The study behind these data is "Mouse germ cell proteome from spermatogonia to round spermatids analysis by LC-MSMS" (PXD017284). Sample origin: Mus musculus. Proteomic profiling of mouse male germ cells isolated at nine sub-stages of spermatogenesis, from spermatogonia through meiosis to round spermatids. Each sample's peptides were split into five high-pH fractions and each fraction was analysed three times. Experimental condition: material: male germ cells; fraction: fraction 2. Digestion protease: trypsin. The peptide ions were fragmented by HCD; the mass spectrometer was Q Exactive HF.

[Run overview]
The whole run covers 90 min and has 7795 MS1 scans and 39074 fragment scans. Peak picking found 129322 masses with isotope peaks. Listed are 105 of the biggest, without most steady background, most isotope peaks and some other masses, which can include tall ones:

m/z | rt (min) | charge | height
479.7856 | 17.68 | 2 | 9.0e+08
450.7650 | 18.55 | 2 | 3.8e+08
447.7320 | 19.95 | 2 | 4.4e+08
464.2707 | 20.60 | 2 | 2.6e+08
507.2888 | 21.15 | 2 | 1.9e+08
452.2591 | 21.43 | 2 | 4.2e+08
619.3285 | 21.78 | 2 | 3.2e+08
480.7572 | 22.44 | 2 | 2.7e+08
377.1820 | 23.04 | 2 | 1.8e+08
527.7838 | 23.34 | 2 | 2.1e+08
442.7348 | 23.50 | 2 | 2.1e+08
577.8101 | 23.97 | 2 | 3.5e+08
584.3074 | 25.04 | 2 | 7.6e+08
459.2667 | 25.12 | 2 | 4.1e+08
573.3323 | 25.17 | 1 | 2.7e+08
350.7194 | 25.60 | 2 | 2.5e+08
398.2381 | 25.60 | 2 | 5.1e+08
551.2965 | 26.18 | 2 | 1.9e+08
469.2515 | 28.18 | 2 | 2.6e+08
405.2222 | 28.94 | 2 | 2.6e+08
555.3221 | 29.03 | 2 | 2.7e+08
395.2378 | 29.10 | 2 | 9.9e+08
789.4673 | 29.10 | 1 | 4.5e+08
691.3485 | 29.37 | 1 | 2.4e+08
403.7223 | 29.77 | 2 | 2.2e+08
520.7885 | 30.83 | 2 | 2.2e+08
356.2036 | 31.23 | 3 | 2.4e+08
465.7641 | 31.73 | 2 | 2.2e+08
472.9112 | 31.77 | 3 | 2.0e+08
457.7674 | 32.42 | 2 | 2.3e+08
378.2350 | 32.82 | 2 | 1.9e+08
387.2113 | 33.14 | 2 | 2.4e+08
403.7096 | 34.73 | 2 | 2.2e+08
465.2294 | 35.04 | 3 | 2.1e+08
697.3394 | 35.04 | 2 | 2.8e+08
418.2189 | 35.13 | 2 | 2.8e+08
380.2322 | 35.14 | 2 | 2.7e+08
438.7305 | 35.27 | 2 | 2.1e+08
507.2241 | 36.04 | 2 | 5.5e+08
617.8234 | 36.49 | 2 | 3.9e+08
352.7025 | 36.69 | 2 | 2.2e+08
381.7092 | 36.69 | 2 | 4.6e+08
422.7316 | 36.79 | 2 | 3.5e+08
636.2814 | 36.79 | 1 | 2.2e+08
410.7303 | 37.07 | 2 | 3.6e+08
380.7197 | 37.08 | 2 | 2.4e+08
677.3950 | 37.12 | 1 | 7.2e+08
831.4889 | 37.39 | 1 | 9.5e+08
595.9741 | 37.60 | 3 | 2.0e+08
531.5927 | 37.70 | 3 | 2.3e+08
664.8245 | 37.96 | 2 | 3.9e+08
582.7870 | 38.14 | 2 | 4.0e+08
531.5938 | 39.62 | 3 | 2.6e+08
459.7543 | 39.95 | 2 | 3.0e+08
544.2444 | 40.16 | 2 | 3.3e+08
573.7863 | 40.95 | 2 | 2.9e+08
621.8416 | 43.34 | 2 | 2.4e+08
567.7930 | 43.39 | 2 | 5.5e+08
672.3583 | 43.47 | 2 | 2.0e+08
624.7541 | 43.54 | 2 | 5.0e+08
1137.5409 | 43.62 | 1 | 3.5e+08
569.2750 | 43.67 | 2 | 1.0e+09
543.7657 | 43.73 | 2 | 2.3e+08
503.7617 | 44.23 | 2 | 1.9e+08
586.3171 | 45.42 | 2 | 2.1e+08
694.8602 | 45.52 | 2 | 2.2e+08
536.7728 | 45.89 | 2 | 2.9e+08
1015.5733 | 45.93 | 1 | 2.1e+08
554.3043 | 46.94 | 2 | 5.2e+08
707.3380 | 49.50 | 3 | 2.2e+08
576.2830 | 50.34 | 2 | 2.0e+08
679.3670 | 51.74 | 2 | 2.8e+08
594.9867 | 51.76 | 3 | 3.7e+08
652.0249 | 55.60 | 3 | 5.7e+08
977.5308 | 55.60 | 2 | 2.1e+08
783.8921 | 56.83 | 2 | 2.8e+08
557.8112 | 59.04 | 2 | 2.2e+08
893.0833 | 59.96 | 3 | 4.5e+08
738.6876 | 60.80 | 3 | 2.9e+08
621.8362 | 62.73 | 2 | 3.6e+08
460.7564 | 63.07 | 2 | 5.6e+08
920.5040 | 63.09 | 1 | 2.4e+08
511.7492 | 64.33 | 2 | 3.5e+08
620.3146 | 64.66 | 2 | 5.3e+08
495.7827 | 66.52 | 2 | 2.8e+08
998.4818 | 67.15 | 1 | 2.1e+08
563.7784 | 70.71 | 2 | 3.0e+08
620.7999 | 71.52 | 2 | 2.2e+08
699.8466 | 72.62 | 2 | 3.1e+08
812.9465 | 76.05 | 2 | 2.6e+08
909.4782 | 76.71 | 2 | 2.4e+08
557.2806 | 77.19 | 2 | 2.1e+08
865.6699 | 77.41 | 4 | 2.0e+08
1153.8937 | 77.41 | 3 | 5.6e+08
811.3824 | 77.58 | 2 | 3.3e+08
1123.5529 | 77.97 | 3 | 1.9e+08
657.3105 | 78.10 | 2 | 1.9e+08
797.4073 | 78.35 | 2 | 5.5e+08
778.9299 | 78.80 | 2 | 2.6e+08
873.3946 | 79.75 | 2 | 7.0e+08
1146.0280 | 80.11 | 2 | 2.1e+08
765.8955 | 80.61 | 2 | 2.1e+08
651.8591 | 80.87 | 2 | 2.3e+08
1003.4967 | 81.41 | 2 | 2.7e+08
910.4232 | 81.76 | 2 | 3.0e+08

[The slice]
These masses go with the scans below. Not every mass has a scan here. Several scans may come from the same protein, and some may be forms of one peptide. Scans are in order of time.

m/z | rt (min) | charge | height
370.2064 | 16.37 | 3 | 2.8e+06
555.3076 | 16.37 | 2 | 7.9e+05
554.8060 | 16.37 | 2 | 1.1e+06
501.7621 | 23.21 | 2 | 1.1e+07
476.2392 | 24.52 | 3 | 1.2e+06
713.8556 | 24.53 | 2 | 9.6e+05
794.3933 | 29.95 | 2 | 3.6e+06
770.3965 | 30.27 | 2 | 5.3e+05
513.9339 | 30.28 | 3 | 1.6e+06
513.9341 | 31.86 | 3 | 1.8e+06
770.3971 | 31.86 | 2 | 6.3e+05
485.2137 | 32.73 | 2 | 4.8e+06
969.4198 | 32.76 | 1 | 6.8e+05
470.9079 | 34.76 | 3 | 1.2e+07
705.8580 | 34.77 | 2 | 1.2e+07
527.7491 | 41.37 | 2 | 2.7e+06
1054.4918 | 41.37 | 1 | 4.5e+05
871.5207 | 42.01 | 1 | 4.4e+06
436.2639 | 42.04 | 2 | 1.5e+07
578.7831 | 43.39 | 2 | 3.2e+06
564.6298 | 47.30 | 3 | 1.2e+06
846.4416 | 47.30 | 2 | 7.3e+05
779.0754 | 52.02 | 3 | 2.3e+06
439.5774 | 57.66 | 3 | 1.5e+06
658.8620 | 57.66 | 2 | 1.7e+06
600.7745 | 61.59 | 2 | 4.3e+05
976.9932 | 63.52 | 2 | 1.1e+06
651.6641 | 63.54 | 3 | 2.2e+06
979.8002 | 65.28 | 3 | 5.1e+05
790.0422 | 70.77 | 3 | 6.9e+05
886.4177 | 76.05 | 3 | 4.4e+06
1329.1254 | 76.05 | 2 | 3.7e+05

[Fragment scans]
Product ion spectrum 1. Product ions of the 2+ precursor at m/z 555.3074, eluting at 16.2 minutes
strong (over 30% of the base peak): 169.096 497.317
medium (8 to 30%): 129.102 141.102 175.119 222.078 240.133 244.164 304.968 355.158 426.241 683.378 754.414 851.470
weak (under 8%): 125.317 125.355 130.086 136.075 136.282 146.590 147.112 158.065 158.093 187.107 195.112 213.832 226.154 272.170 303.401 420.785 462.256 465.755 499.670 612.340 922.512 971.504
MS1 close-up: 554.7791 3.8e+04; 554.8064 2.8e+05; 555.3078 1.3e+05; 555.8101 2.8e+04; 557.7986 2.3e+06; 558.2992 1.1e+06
Leading candidate: VSAPAADPKPR with an M+1 precursor (very high)
Identified fragments:
158.093  y1-NH3+
169.096  b2-H2O+
175.119  y1+
187.107  b2+
226.154  internal PK
240.133  b3-H2O+
272.170  y2+
355.158  internal PAAD
426.241  b5+
497.317  y4+
612.340  y5+
683.378  y6+
754.414  y7+
851.470  y8+
922.512  y9+

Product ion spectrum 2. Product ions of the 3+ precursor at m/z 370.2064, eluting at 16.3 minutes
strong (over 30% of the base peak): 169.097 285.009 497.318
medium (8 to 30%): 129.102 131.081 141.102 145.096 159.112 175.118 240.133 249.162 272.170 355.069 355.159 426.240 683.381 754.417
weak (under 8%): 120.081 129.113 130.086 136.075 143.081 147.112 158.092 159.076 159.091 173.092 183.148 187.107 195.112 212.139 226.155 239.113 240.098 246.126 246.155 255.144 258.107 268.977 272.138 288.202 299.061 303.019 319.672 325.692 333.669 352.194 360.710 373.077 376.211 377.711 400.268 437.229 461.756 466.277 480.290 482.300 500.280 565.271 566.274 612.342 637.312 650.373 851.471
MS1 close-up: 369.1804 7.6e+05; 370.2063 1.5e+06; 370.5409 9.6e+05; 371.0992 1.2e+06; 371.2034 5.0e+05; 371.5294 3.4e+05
Leading candidate: VSAPAADPKPR (very high)
Identified fragments:
129.113  immonium R
131.081  internal SA-CO
143.081  internal AA
158.092  y1-NH3+
159.076  internal SA
159.112  a2+
169.097  b2-H2O+
175.118  y1+
187.107  b2+
226.155  internal PK
240.133  b3-H2O+
249.162  y4++
255.144  y2-NH3+
258.107  internal AAD
272.170  y2+
355.159  internal PAAD
377.711  y7++
400.268  y3+
461.756  y9++
480.290  y4-NH3+
497.318  y4+
612.342  y5+
683.381  y6+
754.417  y7+
851.471  y8+

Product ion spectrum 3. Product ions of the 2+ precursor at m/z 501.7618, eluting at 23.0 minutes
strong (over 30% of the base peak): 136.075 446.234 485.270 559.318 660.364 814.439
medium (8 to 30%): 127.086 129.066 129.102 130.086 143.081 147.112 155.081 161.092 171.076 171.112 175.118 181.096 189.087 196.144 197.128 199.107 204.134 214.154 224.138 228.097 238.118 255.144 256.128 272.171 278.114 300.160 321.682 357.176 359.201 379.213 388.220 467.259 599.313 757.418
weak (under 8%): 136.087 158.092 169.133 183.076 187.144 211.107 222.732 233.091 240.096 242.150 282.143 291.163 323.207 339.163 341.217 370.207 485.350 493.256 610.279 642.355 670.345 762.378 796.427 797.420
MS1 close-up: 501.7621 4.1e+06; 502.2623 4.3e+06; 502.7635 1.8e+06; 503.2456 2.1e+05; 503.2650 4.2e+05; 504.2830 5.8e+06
Leading candidate: STGPTLSSPR (very high)
Identified fragments:
127.086  internal GP-CO
155.081  internal GP
158.092  y1-NH3+
161.092  a2+
171.076  b2-H2O+
171.112  internal PT-CO
175.118  y1+
181.096  internal PT-H2O
189.087  b2+
199.107  internal PT
228.097  b3-H2O+
238.118  internal TGP-H2O
255.144  y2-NH3+
256.128  internal TGP
272.171  y2+
321.682  y6-H2O++
357.176  internal TGPT
359.201  y3+
370.207  y7-H2O++
379.213  y7++
446.234  y4+
559.318  y5+
642.355  y6-H2O+
660.364  y6+
757.418  y7+
796.427  y8-H2O+
797.420  y8-NH3+
814.439  y8+
Likely interfering peptide: QIYNPPSGK (2+, m/z 502.26): y1+ 147.112, y2+ 204.134, b2+ 242.150, y3+ 291.163, y4+ 388.220, y5+ 485.270, y6+ 599.313, y7+ 762.378

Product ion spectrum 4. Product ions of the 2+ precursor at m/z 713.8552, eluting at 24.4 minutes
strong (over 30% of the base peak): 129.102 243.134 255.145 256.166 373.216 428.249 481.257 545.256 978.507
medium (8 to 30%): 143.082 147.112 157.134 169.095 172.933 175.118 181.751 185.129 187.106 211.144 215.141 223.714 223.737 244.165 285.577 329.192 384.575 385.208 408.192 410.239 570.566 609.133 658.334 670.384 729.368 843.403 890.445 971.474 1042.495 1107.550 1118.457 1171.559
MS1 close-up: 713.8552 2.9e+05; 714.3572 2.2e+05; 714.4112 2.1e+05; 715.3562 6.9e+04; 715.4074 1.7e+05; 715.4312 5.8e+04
Leading candidate: AALEAQNALHNM(+15.99)K (very high)
Identified fragments:
129.102  y1-H2O+
143.082  b2+
147.112  y1+
256.166  b3+
385.208  b4+
408.192  y3+
545.256  y4+
658.334  y5+
729.368  y6+
843.403  y7+
971.474  y8+
978.507  y9-CH4SO+
1042.495  y9+
1107.550  y10-CH4SO+
1171.559  y10+

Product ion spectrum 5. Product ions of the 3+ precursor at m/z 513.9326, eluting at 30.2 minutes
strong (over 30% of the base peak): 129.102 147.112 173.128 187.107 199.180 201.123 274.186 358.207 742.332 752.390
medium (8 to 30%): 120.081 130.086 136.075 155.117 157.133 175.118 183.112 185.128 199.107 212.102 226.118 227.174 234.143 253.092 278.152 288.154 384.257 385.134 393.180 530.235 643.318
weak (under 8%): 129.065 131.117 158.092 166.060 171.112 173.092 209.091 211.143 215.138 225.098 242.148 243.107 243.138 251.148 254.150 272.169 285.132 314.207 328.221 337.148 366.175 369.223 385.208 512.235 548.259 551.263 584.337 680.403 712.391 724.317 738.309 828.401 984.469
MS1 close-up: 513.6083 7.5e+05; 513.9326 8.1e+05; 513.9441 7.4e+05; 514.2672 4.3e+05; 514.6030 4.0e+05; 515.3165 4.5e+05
Leading candidate: KAALEAQNALHN(+0.98)MK (very high)
Identified fragments:
129.102  y1-H2O+
130.086  y1-NH3+
147.112  y1+
183.112  b2-NH3+
254.150  b3-NH3+
278.152  y2+
384.257  b4+
393.180  y3+
530.235  y4+
584.337  b6+
643.318  y5+
712.391  b7+
828.401  y7+

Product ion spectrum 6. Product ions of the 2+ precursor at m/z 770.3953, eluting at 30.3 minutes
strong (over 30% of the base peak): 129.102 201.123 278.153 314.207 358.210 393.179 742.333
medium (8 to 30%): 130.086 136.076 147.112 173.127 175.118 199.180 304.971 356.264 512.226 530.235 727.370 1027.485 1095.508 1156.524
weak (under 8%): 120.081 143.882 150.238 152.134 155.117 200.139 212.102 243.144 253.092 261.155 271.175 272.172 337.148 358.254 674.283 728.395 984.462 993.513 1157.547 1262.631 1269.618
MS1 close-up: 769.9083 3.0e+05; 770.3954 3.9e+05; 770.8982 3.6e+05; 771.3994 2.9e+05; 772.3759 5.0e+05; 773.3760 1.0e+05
Same neutral mass as scan 5, at another charge and at about the same time. The peaks in common include scan 5's y1+, y2+, y3+ and y4+.
Leading candidate: KAALEAQNALHN(+0.98)MK (very high)
Identified fragments:
129.102  y1-H2O+
130.086  y1-NH3+
147.112  y1+
200.139  b2+
271.175  b3+
278.153  y2+
393.179  y3+
512.226  y4-H2O+
530.235  y4+
993.513  b10-NH3+
1027.485  y9+
1156.524  y10+
1262.631  b12+
1269.618  y11+

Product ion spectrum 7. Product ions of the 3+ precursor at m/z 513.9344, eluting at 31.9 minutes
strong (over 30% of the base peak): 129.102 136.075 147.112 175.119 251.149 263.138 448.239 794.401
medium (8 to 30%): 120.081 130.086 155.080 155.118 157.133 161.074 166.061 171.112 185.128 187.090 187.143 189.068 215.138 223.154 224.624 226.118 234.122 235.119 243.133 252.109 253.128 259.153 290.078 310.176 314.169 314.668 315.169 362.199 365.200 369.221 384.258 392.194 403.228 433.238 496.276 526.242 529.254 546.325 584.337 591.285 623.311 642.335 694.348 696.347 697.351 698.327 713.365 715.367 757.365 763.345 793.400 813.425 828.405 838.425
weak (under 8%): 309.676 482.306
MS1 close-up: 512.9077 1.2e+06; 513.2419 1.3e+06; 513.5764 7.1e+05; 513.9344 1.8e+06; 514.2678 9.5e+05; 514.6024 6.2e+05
The same precursor as scan 5, but 2 min later. A modification may sit on another residue here, which would move the fragments between the two sites. Recurring here: that scan's b4+, b6+, y1+ and y7+.
Leading candidate: KAALEAQN(+0.98)ALHNMK (very high)
Identified fragments:
129.102  y1-H2O+
130.086  y1-NH3+
147.112  y1+
384.258  b4+
392.194  y3+
496.276  b5-NH3+
529.254  y4+
584.337  b6+
623.311  b12-NH3++
642.335  y5+
696.347  y6-NH3+
697.351  b13++
713.365  y6+
828.405  y7+

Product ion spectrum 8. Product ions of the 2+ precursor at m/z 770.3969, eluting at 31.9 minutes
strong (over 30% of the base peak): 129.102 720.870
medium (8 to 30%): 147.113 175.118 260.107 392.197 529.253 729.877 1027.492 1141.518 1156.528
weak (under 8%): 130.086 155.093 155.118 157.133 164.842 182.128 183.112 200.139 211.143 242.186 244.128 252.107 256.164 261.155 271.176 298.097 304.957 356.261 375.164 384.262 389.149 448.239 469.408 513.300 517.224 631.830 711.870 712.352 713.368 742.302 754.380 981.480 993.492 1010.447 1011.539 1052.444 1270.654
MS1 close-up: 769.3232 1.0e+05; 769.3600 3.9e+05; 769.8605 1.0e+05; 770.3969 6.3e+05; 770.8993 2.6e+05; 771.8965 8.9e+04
Same neutral mass as scan 7, in a different charge state and at about the same time. Recurring here: scan 7's b4+, y1+, y3+, y4+ and y6+.
Leading candidate: KAALEAQN(+0.98)ALHNMK (high)
Identified fragments:
129.102  y1-H2O+
130.086  y1-NH3+
147.113  y1+
182.128  b2-H2O+
183.112  b2-NH3+
200.139  b2+
256.164  internal AAL
271.176  b3+
375.164  y3-NH3+
384.262  b4+
392.197  y3+
513.300  b5+
529.253  y4+
631.830  b12++
713.368  y6+
1011.539  b10+
1027.492  y9+
1156.528  y10+

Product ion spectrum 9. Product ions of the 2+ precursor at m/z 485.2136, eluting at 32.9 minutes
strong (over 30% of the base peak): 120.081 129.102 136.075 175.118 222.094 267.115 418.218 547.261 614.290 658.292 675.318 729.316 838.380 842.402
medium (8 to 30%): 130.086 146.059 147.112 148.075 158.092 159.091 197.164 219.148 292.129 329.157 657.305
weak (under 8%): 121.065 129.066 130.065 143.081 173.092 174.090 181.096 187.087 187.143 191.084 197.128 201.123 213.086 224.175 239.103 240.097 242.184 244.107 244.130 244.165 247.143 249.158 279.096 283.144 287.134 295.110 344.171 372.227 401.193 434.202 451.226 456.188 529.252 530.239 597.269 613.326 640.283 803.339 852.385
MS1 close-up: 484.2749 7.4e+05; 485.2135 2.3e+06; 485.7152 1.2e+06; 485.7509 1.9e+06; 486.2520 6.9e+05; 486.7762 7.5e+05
Leading candidate: MYQEGWR (very high)
Identified fragments:
136.075  immonium Y
158.092  y1-NH3+
159.091  immonium W
175.118  y1+
244.107  internal GW
267.115  a2+
292.129  internal YQ
295.110  b2+
329.157  y5-H2O++
344.171  y2-NH3+
401.193  y3-NH3+
418.218  y3+
529.252  y4-H2O+
530.239  y4-NH3+
547.261  y4+
657.305  y5-H2O+
658.292  y5-NH3+
675.318  y5+
838.380  y6+
Likely interfering peptide: KIDYFER (2+, m/z 485.75): b2+ 242.184, y3+ 451.226, y4+ 614.290, y5+ 729.316, y6+ 842.402

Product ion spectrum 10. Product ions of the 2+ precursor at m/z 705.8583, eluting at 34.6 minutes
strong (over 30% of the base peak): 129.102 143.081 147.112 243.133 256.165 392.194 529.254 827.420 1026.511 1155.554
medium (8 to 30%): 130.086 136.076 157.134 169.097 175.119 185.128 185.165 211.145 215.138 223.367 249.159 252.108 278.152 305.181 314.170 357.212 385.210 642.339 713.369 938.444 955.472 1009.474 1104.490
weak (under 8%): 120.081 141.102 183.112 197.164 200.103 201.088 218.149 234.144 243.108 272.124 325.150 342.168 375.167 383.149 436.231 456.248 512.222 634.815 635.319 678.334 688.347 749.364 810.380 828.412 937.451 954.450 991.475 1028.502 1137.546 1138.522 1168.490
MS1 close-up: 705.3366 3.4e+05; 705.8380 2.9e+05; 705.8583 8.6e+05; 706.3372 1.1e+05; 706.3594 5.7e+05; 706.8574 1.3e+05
Compared with scan 4, the neutral mass is about 15.99 Da lighter. Shared peaks include scan 4's b2+, b3+, b4+ and y1+. Moved by the same mass: scan 4's y3+ to 392.194, y4+ to 529.254, y5+ to 642.339, y6+ to 713.369, y7+ to 827.420.
Leading candidate: AALEAQNALHNMK (very high)
Identified fragments:
129.102  y1-H2O+
130.086  y1-NH3+
143.081  b2+
147.112  y1+
157.134  internal AL-CO
185.128  internal AL
200.103  internal AQ
201.088  internal EA
215.138  internal LE-CO
243.108  internal QN
243.133  internal LE
252.108  internal HN
256.165  b3+
278.152  y2+
314.170  internal ALE
357.212  a4+
375.167  y3-NH3+
383.149  internal HNM
385.210  b4+
392.194  y3+
436.231  internal NALH
456.248  b5+
512.222  y4-NH3+
529.254  y4+
634.815  y11++
635.319  y11++ isotope
642.339  y5+
713.369  y6+
810.380  y7-NH3+
827.420  y7+
938.444  y8-NH3+
955.472  y8+
1009.474  y9-NH3+
1026.511  y9+
1137.546  y10-H2O+
1138.522  y10-NH3+
1155.554  y10+

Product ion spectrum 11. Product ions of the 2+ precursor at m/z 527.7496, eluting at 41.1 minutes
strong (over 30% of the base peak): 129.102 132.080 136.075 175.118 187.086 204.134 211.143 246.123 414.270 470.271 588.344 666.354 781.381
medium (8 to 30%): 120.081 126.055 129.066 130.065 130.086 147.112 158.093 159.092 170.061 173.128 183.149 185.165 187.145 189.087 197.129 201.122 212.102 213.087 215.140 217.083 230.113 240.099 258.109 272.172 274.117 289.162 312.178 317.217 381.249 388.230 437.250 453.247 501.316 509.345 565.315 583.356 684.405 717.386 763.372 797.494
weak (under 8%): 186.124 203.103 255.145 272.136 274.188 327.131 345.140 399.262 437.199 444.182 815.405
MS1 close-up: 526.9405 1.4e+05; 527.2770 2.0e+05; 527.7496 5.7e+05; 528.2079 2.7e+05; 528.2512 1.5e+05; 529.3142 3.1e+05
Leading candidate: SWDTQYVR (very high)
Identified fragments:
136.075  immonium Y
158.093  y1-NH3+
159.092  immonium W
175.118  y1+
246.123  a2+
274.117  b2+
274.188  y2+
327.131  internal DTQ-H2O
345.140  internal DTQ
437.250  y3+
565.315  y4+
666.354  y5+
763.372  y6-H2O+
781.381  y6+

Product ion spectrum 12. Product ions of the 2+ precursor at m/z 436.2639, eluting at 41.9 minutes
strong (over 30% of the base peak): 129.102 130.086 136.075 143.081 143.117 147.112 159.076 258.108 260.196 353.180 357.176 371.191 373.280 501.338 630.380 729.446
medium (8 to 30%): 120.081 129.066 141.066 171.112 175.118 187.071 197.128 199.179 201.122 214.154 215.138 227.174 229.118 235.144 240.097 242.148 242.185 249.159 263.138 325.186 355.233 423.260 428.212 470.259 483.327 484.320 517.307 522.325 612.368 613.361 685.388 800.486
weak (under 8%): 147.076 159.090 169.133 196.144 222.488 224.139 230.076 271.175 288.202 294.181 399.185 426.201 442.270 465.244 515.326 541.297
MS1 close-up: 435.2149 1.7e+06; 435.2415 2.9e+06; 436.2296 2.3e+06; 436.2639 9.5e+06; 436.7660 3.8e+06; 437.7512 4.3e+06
Leading candidate: AAVEQLLK (very high)
Identified fragments:
129.102  y1-H2O+
130.086  y1-NH3+
143.081  b2+
143.117  internal AV-CO
147.112  y1+
171.112  internal AV
199.179  internal LL-CO
201.122  internal VE-CO
214.154  a3+
224.139  b3-H2O+
227.174  internal LL
229.118  internal VE
240.097  internal EQ-H2O
242.148  b3+
242.185  y2-H2O+
258.108  internal EQ
260.196  y2+
353.180  b4-H2O+
355.233  internal QLL
357.176  internal VEQ
371.191  b4+
373.280  y3+
428.212  internal AVEQ
470.259  internal VEQL
483.327  y4-H2O+
501.338  y4+
612.368  y5-H2O+
630.380  y5+
729.446  y6+
800.486  y7+

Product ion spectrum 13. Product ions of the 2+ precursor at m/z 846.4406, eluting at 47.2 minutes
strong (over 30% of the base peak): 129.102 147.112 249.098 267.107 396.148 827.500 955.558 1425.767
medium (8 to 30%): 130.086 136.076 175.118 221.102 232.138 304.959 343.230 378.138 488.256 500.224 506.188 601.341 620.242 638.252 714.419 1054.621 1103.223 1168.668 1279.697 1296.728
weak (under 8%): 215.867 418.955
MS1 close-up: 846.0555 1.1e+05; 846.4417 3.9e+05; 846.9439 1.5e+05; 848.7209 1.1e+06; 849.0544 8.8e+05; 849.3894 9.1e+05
Leading candidate: EHEQNVQLLLQQGR (very high)
Identified fragments:
175.118  y1+
232.138  y2+
249.098  b2-H2O+
267.107  b2+
378.138  b3-H2O+
396.148  b3+
488.256  y4+
506.188  b4-H2O+
601.341  y5+
620.242  b5-H2O+
638.252  b5+
714.419  y6+
827.500  y7+
955.558  y8+
1054.621  y9+
1168.668  y10+
1279.697  y11-NH3+
1296.728  y11+
1425.767  y12+

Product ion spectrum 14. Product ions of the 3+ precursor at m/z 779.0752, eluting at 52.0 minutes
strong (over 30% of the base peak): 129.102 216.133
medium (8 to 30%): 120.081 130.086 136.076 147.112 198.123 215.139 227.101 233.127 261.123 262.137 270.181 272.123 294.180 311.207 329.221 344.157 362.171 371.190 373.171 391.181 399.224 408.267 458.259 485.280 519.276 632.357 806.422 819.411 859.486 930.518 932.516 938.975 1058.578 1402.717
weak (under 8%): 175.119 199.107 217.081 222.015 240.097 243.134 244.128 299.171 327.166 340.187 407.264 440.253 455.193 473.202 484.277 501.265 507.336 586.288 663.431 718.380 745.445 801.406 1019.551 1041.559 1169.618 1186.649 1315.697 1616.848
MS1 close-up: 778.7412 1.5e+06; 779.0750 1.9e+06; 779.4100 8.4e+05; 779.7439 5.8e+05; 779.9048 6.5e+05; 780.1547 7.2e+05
Leading candidate: SKLEPYTLSEQQANLIKEDK with an M+1 precursor (very high)
Identified fragments:
129.102  y1-H2O+
130.086  y1-NH3+
136.076  immonium Y
147.112  y1+
198.123  b2-H2O+
199.107  b2-NH3+
215.139  internal TL
216.133  b2+
217.081  internal SE
227.101  internal EP
233.127  internal PY-CO
243.134  internal LE
244.128  y2-H2O+
261.123  internal PY
262.137  y2+
299.171  internal ANL
311.207  b3-H2O+
329.221  b3+
340.187  internal LEP
344.157  internal PYT-H2O
362.171  internal PYT
373.171  y3-H2O+
391.181  y3+
440.253  b4-H2O+
458.259  b4+
501.265  y4-H2O+
519.276  y4+
632.357  y5+
718.380  b6+
745.445  y6+
801.406  b7-H2O+
819.411  b7+
859.486  y7+
930.518  y8+
932.516  b8+
938.975  y16++
1019.551  b9+
1041.559  y9-NH3+
1058.578  y9+
1169.618  y10-NH3+
1186.649  y10+
1315.697  y11+
1402.717  y12+
1616.848  y14+

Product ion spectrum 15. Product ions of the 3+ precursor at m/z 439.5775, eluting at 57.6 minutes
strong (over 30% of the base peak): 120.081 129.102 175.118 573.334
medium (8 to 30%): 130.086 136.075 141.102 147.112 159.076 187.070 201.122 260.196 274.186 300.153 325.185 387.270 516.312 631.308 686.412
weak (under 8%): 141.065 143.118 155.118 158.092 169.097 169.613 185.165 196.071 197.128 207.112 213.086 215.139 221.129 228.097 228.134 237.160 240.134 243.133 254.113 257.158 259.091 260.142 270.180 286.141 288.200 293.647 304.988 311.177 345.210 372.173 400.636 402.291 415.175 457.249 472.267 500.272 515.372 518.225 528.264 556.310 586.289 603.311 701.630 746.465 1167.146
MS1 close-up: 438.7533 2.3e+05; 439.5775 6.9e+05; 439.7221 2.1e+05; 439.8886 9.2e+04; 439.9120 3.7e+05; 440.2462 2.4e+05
Leading candidate: MKEELIGELVR (very high)
Identified fragments:
158.092  y1-NH3+
175.118  y1+
257.158  y2-NH3+
260.142  b2+
274.186  y2+
300.153  internal IGE
372.173  internal EEL
387.270  y3+
500.272  internal KEEL
516.312  y4+
518.225  b4+
556.310  y5-NH3+
573.334  y5+
603.311  a5+
631.308  b5+
686.412  y6+

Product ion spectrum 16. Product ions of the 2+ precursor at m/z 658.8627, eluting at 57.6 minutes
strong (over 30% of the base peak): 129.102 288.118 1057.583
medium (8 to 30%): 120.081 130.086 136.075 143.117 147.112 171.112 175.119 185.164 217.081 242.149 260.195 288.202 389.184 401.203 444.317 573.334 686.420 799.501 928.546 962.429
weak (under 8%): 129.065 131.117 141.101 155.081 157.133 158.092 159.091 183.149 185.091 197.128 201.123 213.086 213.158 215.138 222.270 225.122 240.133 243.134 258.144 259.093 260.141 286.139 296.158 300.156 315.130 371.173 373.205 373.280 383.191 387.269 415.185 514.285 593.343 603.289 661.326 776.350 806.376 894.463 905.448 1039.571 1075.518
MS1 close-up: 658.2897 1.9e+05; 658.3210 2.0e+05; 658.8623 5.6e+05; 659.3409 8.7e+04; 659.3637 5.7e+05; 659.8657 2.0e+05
The same neutral mass as scan 15, at another charge and at about the same time. The peaks in common include scan 15's b2+, y1+, y3+, y5+ and y6+.
Leading candidate: MKEELIGELVR (very high)
Identified fragments:
158.092  y1-NH3+
175.119  y1+
260.141  b2+
300.156  internal IGE
371.173  b3-H2O+
387.269  y3+
389.184  b3+
573.334  y5+
593.343  y10++
686.420  y6+
799.501  y7+
928.546  y8+
1039.571  y9-H2O+
1057.583  y9+

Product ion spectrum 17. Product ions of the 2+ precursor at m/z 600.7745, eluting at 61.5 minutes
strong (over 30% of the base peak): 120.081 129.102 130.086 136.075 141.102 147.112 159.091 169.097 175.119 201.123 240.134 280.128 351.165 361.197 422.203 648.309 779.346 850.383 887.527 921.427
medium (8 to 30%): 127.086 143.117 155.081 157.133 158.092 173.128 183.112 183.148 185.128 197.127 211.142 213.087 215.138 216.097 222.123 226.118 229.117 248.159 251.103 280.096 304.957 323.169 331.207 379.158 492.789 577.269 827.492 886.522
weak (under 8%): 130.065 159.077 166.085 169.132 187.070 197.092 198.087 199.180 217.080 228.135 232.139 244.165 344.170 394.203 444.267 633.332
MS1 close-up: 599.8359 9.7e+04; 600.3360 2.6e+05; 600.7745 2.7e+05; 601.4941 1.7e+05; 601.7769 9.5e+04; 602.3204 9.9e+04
Leading candidate: (-17.03)-QAPAAMASEWR (very high)
Identified fragments:
141.102  internal AP-CO
155.081  a2+
158.092  y1-NH3+
159.077  internal AS
159.091  immonium W
169.097  internal AP
175.119  y1+
217.080  internal SE
240.134  internal APA
280.128  b3+
323.169  a4+
344.170  y2-NH3+
351.165  b4+
361.197  y2+
422.203  b5+
577.269  y4+
648.309  y5+
779.346  y6+
850.383  y7+
921.427  y8+

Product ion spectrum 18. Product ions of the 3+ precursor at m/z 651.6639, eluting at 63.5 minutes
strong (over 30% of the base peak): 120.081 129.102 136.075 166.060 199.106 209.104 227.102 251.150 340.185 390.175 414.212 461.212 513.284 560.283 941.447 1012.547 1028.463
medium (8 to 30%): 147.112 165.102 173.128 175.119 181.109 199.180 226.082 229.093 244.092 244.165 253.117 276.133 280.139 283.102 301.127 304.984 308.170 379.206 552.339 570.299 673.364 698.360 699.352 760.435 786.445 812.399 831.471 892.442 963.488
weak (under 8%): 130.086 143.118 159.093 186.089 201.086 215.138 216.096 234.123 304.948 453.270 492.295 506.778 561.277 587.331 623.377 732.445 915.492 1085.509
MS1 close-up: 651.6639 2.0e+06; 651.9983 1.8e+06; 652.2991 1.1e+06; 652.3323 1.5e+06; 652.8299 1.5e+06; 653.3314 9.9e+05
Leading candidate: IHYVGQNEPELLVAHAY (very high)
Identified fragments:
136.075  immonium Y
251.150  b2+
253.117  y2+
280.139  internal AHA
308.170  internal VAH
340.185  internal PEL
379.206  internal VAHA
390.175  y3+
414.212  b3+
453.270  internal PELL
461.212  y4+
506.778  y9++
513.284  b4+
552.339  internal PELLV
560.283  y5+
570.299  b5+
623.377  internal PELLVA
673.364  y6+
698.360  b6+
786.445  y7+
812.399  b7+
915.492  y8+
941.447  b8+
1012.547  y9+

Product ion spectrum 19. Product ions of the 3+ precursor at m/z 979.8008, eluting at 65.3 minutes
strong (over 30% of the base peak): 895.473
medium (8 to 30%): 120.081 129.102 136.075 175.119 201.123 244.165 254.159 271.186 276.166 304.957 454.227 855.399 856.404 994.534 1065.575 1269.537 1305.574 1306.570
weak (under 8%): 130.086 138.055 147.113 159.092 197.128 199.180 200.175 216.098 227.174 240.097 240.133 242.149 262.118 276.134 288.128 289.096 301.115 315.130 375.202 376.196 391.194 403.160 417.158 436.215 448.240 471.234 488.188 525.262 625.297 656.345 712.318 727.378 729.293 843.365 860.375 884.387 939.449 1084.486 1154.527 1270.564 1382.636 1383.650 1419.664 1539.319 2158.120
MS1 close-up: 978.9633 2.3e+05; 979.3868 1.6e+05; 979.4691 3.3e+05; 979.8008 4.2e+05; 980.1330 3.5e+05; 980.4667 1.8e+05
Leading candidate: TWDNTELPVEQAAC(+57.02)QQAVPAAAQAGGPR with an M+1 precursor (high)
Identified fragments:
159.092  immonium W
175.119  y1+
240.133  internal PAA
254.159  y2-H2O+
403.160  b3+
448.240  y10++
454.227  internal PVEQ
488.188  internal AC(+57.02)QQ
525.262  internal PVEQA
656.345  y7+
727.378  y8+
860.375  b7+
895.473  y10+
994.534  y11+
1065.575  y12+

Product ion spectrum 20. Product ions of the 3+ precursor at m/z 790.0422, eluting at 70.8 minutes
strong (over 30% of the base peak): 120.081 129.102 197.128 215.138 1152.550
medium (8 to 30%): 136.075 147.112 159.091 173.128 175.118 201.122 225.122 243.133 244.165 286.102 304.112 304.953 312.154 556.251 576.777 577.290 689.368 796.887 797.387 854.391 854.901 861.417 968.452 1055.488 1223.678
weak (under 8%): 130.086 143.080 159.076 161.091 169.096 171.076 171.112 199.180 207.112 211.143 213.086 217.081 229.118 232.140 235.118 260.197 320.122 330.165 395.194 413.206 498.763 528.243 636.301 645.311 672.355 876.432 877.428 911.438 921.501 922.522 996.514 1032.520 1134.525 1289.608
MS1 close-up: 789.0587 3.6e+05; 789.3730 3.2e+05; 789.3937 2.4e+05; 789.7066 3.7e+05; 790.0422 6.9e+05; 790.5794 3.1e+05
Leading candidate: ELSTDIDGFVHPGHGDLSGWAR with an M+2 precursor (very high)
Identified fragments:
120.081  immonium F
159.091  immonium W
173.128  internal LS-CO
175.118  y1+
201.122  internal LS
215.138  a2+
217.081  internal TD
225.122  b2-H2O+
229.118  internal DI
235.118  internal HP
243.133  b2+
286.102  internal STD-H2O
304.112  internal STD
312.154  b3-H2O+
320.122  internal DGF
330.165  b3+
413.206  b4-H2O+
576.777  y11++
636.301  y12-H2O++
645.311  y12++
689.368  y6+
796.887  y15++
797.387  y15++ isotope
854.391  y16++
861.417  y8+
968.452  y18++
1055.488  y10+
1152.550  y11+
1289.608  y12+

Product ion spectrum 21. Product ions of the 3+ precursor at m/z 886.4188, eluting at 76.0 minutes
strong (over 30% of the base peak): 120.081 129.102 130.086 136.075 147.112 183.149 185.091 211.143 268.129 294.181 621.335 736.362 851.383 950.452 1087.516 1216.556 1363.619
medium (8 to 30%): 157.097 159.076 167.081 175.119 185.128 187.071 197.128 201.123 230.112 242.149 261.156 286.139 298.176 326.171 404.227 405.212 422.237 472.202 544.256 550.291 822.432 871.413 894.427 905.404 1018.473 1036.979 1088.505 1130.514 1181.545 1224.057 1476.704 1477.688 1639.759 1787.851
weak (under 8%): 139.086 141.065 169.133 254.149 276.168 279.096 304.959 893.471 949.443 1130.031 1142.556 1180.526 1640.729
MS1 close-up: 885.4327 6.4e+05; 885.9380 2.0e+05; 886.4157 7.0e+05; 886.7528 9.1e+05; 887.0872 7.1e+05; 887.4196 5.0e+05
Leading candidate: LPSTGEGTQFYLFEHVDN(+0.98)AQQFK (very high)
Identified fragments:
120.081  immonium F
129.102  y1-H2O+
130.086  y1-NH3+
136.075  immonium Y
141.065  internal TG-H2O
147.112  y1+
157.097  internal PS-CO
159.076  internal TG
167.081  internal PS-H2O
183.149  a2+
185.091  internal PS
187.071  internal GE
211.143  b2+
230.112  internal TQ
268.129  internal PST-H2O
276.168  y2-H2O+
286.139  internal PST
294.181  y2+
298.176  b3+
404.227  y3-H2O+
405.212  y3-NH3+
422.237  y3+
472.202  internal PSTGE
544.256  y9++
550.291  y4+
621.335  y5+
736.362  y6+
851.383  y7+
871.413  b9+
949.443  y15-NH3++
950.452  y8+
1018.473  b10+
1036.979  y17++
1087.516  y9+
1130.031  y19++
1180.526  y20++
1181.545  b11+
1216.556  y10+
1224.057  y21++
1363.619  y11+
1476.704  y12+
1639.759  y13+

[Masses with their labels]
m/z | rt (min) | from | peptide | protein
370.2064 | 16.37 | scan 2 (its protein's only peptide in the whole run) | VSAPAADPKPR | Prkx (rests on one peptide)
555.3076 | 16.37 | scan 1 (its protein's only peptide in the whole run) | VSAPAADPKPR with an M+1 precursor | Prkx (rests on one peptide)
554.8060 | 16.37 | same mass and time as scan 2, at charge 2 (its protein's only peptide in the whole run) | VSAPAADPKPR | Prkx (rests on one peptide)
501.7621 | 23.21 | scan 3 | STGPTLSSPR | Uhrf1
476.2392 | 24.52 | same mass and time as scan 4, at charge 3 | AALEAQNALHNM(+15.99)K | Celf1
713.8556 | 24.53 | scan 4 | AALEAQNALHNM(+15.99)K | Celf1
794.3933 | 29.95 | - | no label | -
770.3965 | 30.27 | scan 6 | KAALEAQNALHN(+0.98)MK | Celf1
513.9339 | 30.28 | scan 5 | KAALEAQNALHN(+0.98)MK | Celf1
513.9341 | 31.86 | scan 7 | KAALEAQN(+0.98)ALHNMK | Celf1
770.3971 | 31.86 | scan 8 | KAALEAQN(+0.98)ALHNMK | Celf1
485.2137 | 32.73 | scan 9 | MYQEGWR | Gins3
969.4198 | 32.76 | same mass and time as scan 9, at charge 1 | MYQEGWR | Gins3
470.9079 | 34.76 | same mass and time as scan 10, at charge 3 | AALEAQNALHNMK | Celf1
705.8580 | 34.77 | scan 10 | AALEAQNALHNMK | Celf1
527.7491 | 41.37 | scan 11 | SWDTQYVR | Arhgap29
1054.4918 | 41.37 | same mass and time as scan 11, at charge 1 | SWDTQYVR | Arhgap29
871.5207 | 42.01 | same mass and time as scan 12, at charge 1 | AAVEQLLK | Sympk
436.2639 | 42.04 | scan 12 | AAVEQLLK | Sympk
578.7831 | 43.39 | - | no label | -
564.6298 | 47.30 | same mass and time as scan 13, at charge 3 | EHEQNVQLLLQQGR | Kif7
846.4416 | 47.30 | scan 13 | EHEQNVQLLLQQGR | Kif7
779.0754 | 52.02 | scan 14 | SKLEPYTLSEQQANLIKEDK with an M+1 precursor | Uhrf1
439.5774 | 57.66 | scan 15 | MKEELIGELVR | Kif7
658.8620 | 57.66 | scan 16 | MKEELIGELVR | Kif7
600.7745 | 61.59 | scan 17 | (-17.03)-QAPAAMASEWR | Kif7
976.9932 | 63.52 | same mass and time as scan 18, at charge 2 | IHYVGQNEPELLVAHAY | Hmox2
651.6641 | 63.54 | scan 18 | IHYVGQNEPELLVAHAY | Hmox2
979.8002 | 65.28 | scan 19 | TWDNTELPVEQAAC(+57.02)QQAVPAAAQAGGPR with an M+1 precursor | Cc2d1b
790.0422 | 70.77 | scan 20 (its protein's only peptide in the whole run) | ELSTDIDGFVHPGHGDLSGWAR with an M+2 precursor | Ung (rests on one peptide)
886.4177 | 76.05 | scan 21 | LPSTGEGTQFYLFEHVDN(+0.98)AQQFK | Hmox2
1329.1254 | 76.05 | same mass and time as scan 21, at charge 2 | LPSTGEGTQFYLFEHVDN(+0.98)AQQFK | Hmox2

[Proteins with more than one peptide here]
- Scans 3 and 14: 2 peptides of E3 ubiquitin-protein ligase UHRF1 (Uhrf1, Q8VDF2). These scans cover residues 649-658 and 663-682 of its 782 residues.
- Scans 4, 5, 6, 7, 8 and 10: 2 peptides of CUGBP Elav-like family member 1 (Celf1, P28659). These scans cover residues 70-83 of its 486 residues.
- Scans 13, 15, 16 and 17: 3 peptides of Kinesin-like protein KIF7 (Kif7, B7ZNG0). These scans cover residues 697-707, 724-734 and 1164-1177 of its 1348 residues.
- Scans 18 and 21: 2 peptides of Heme oxygenase 2 (Hmox2, O70252). These scans cover residues 137-153 and 176-198 of its 315 residues.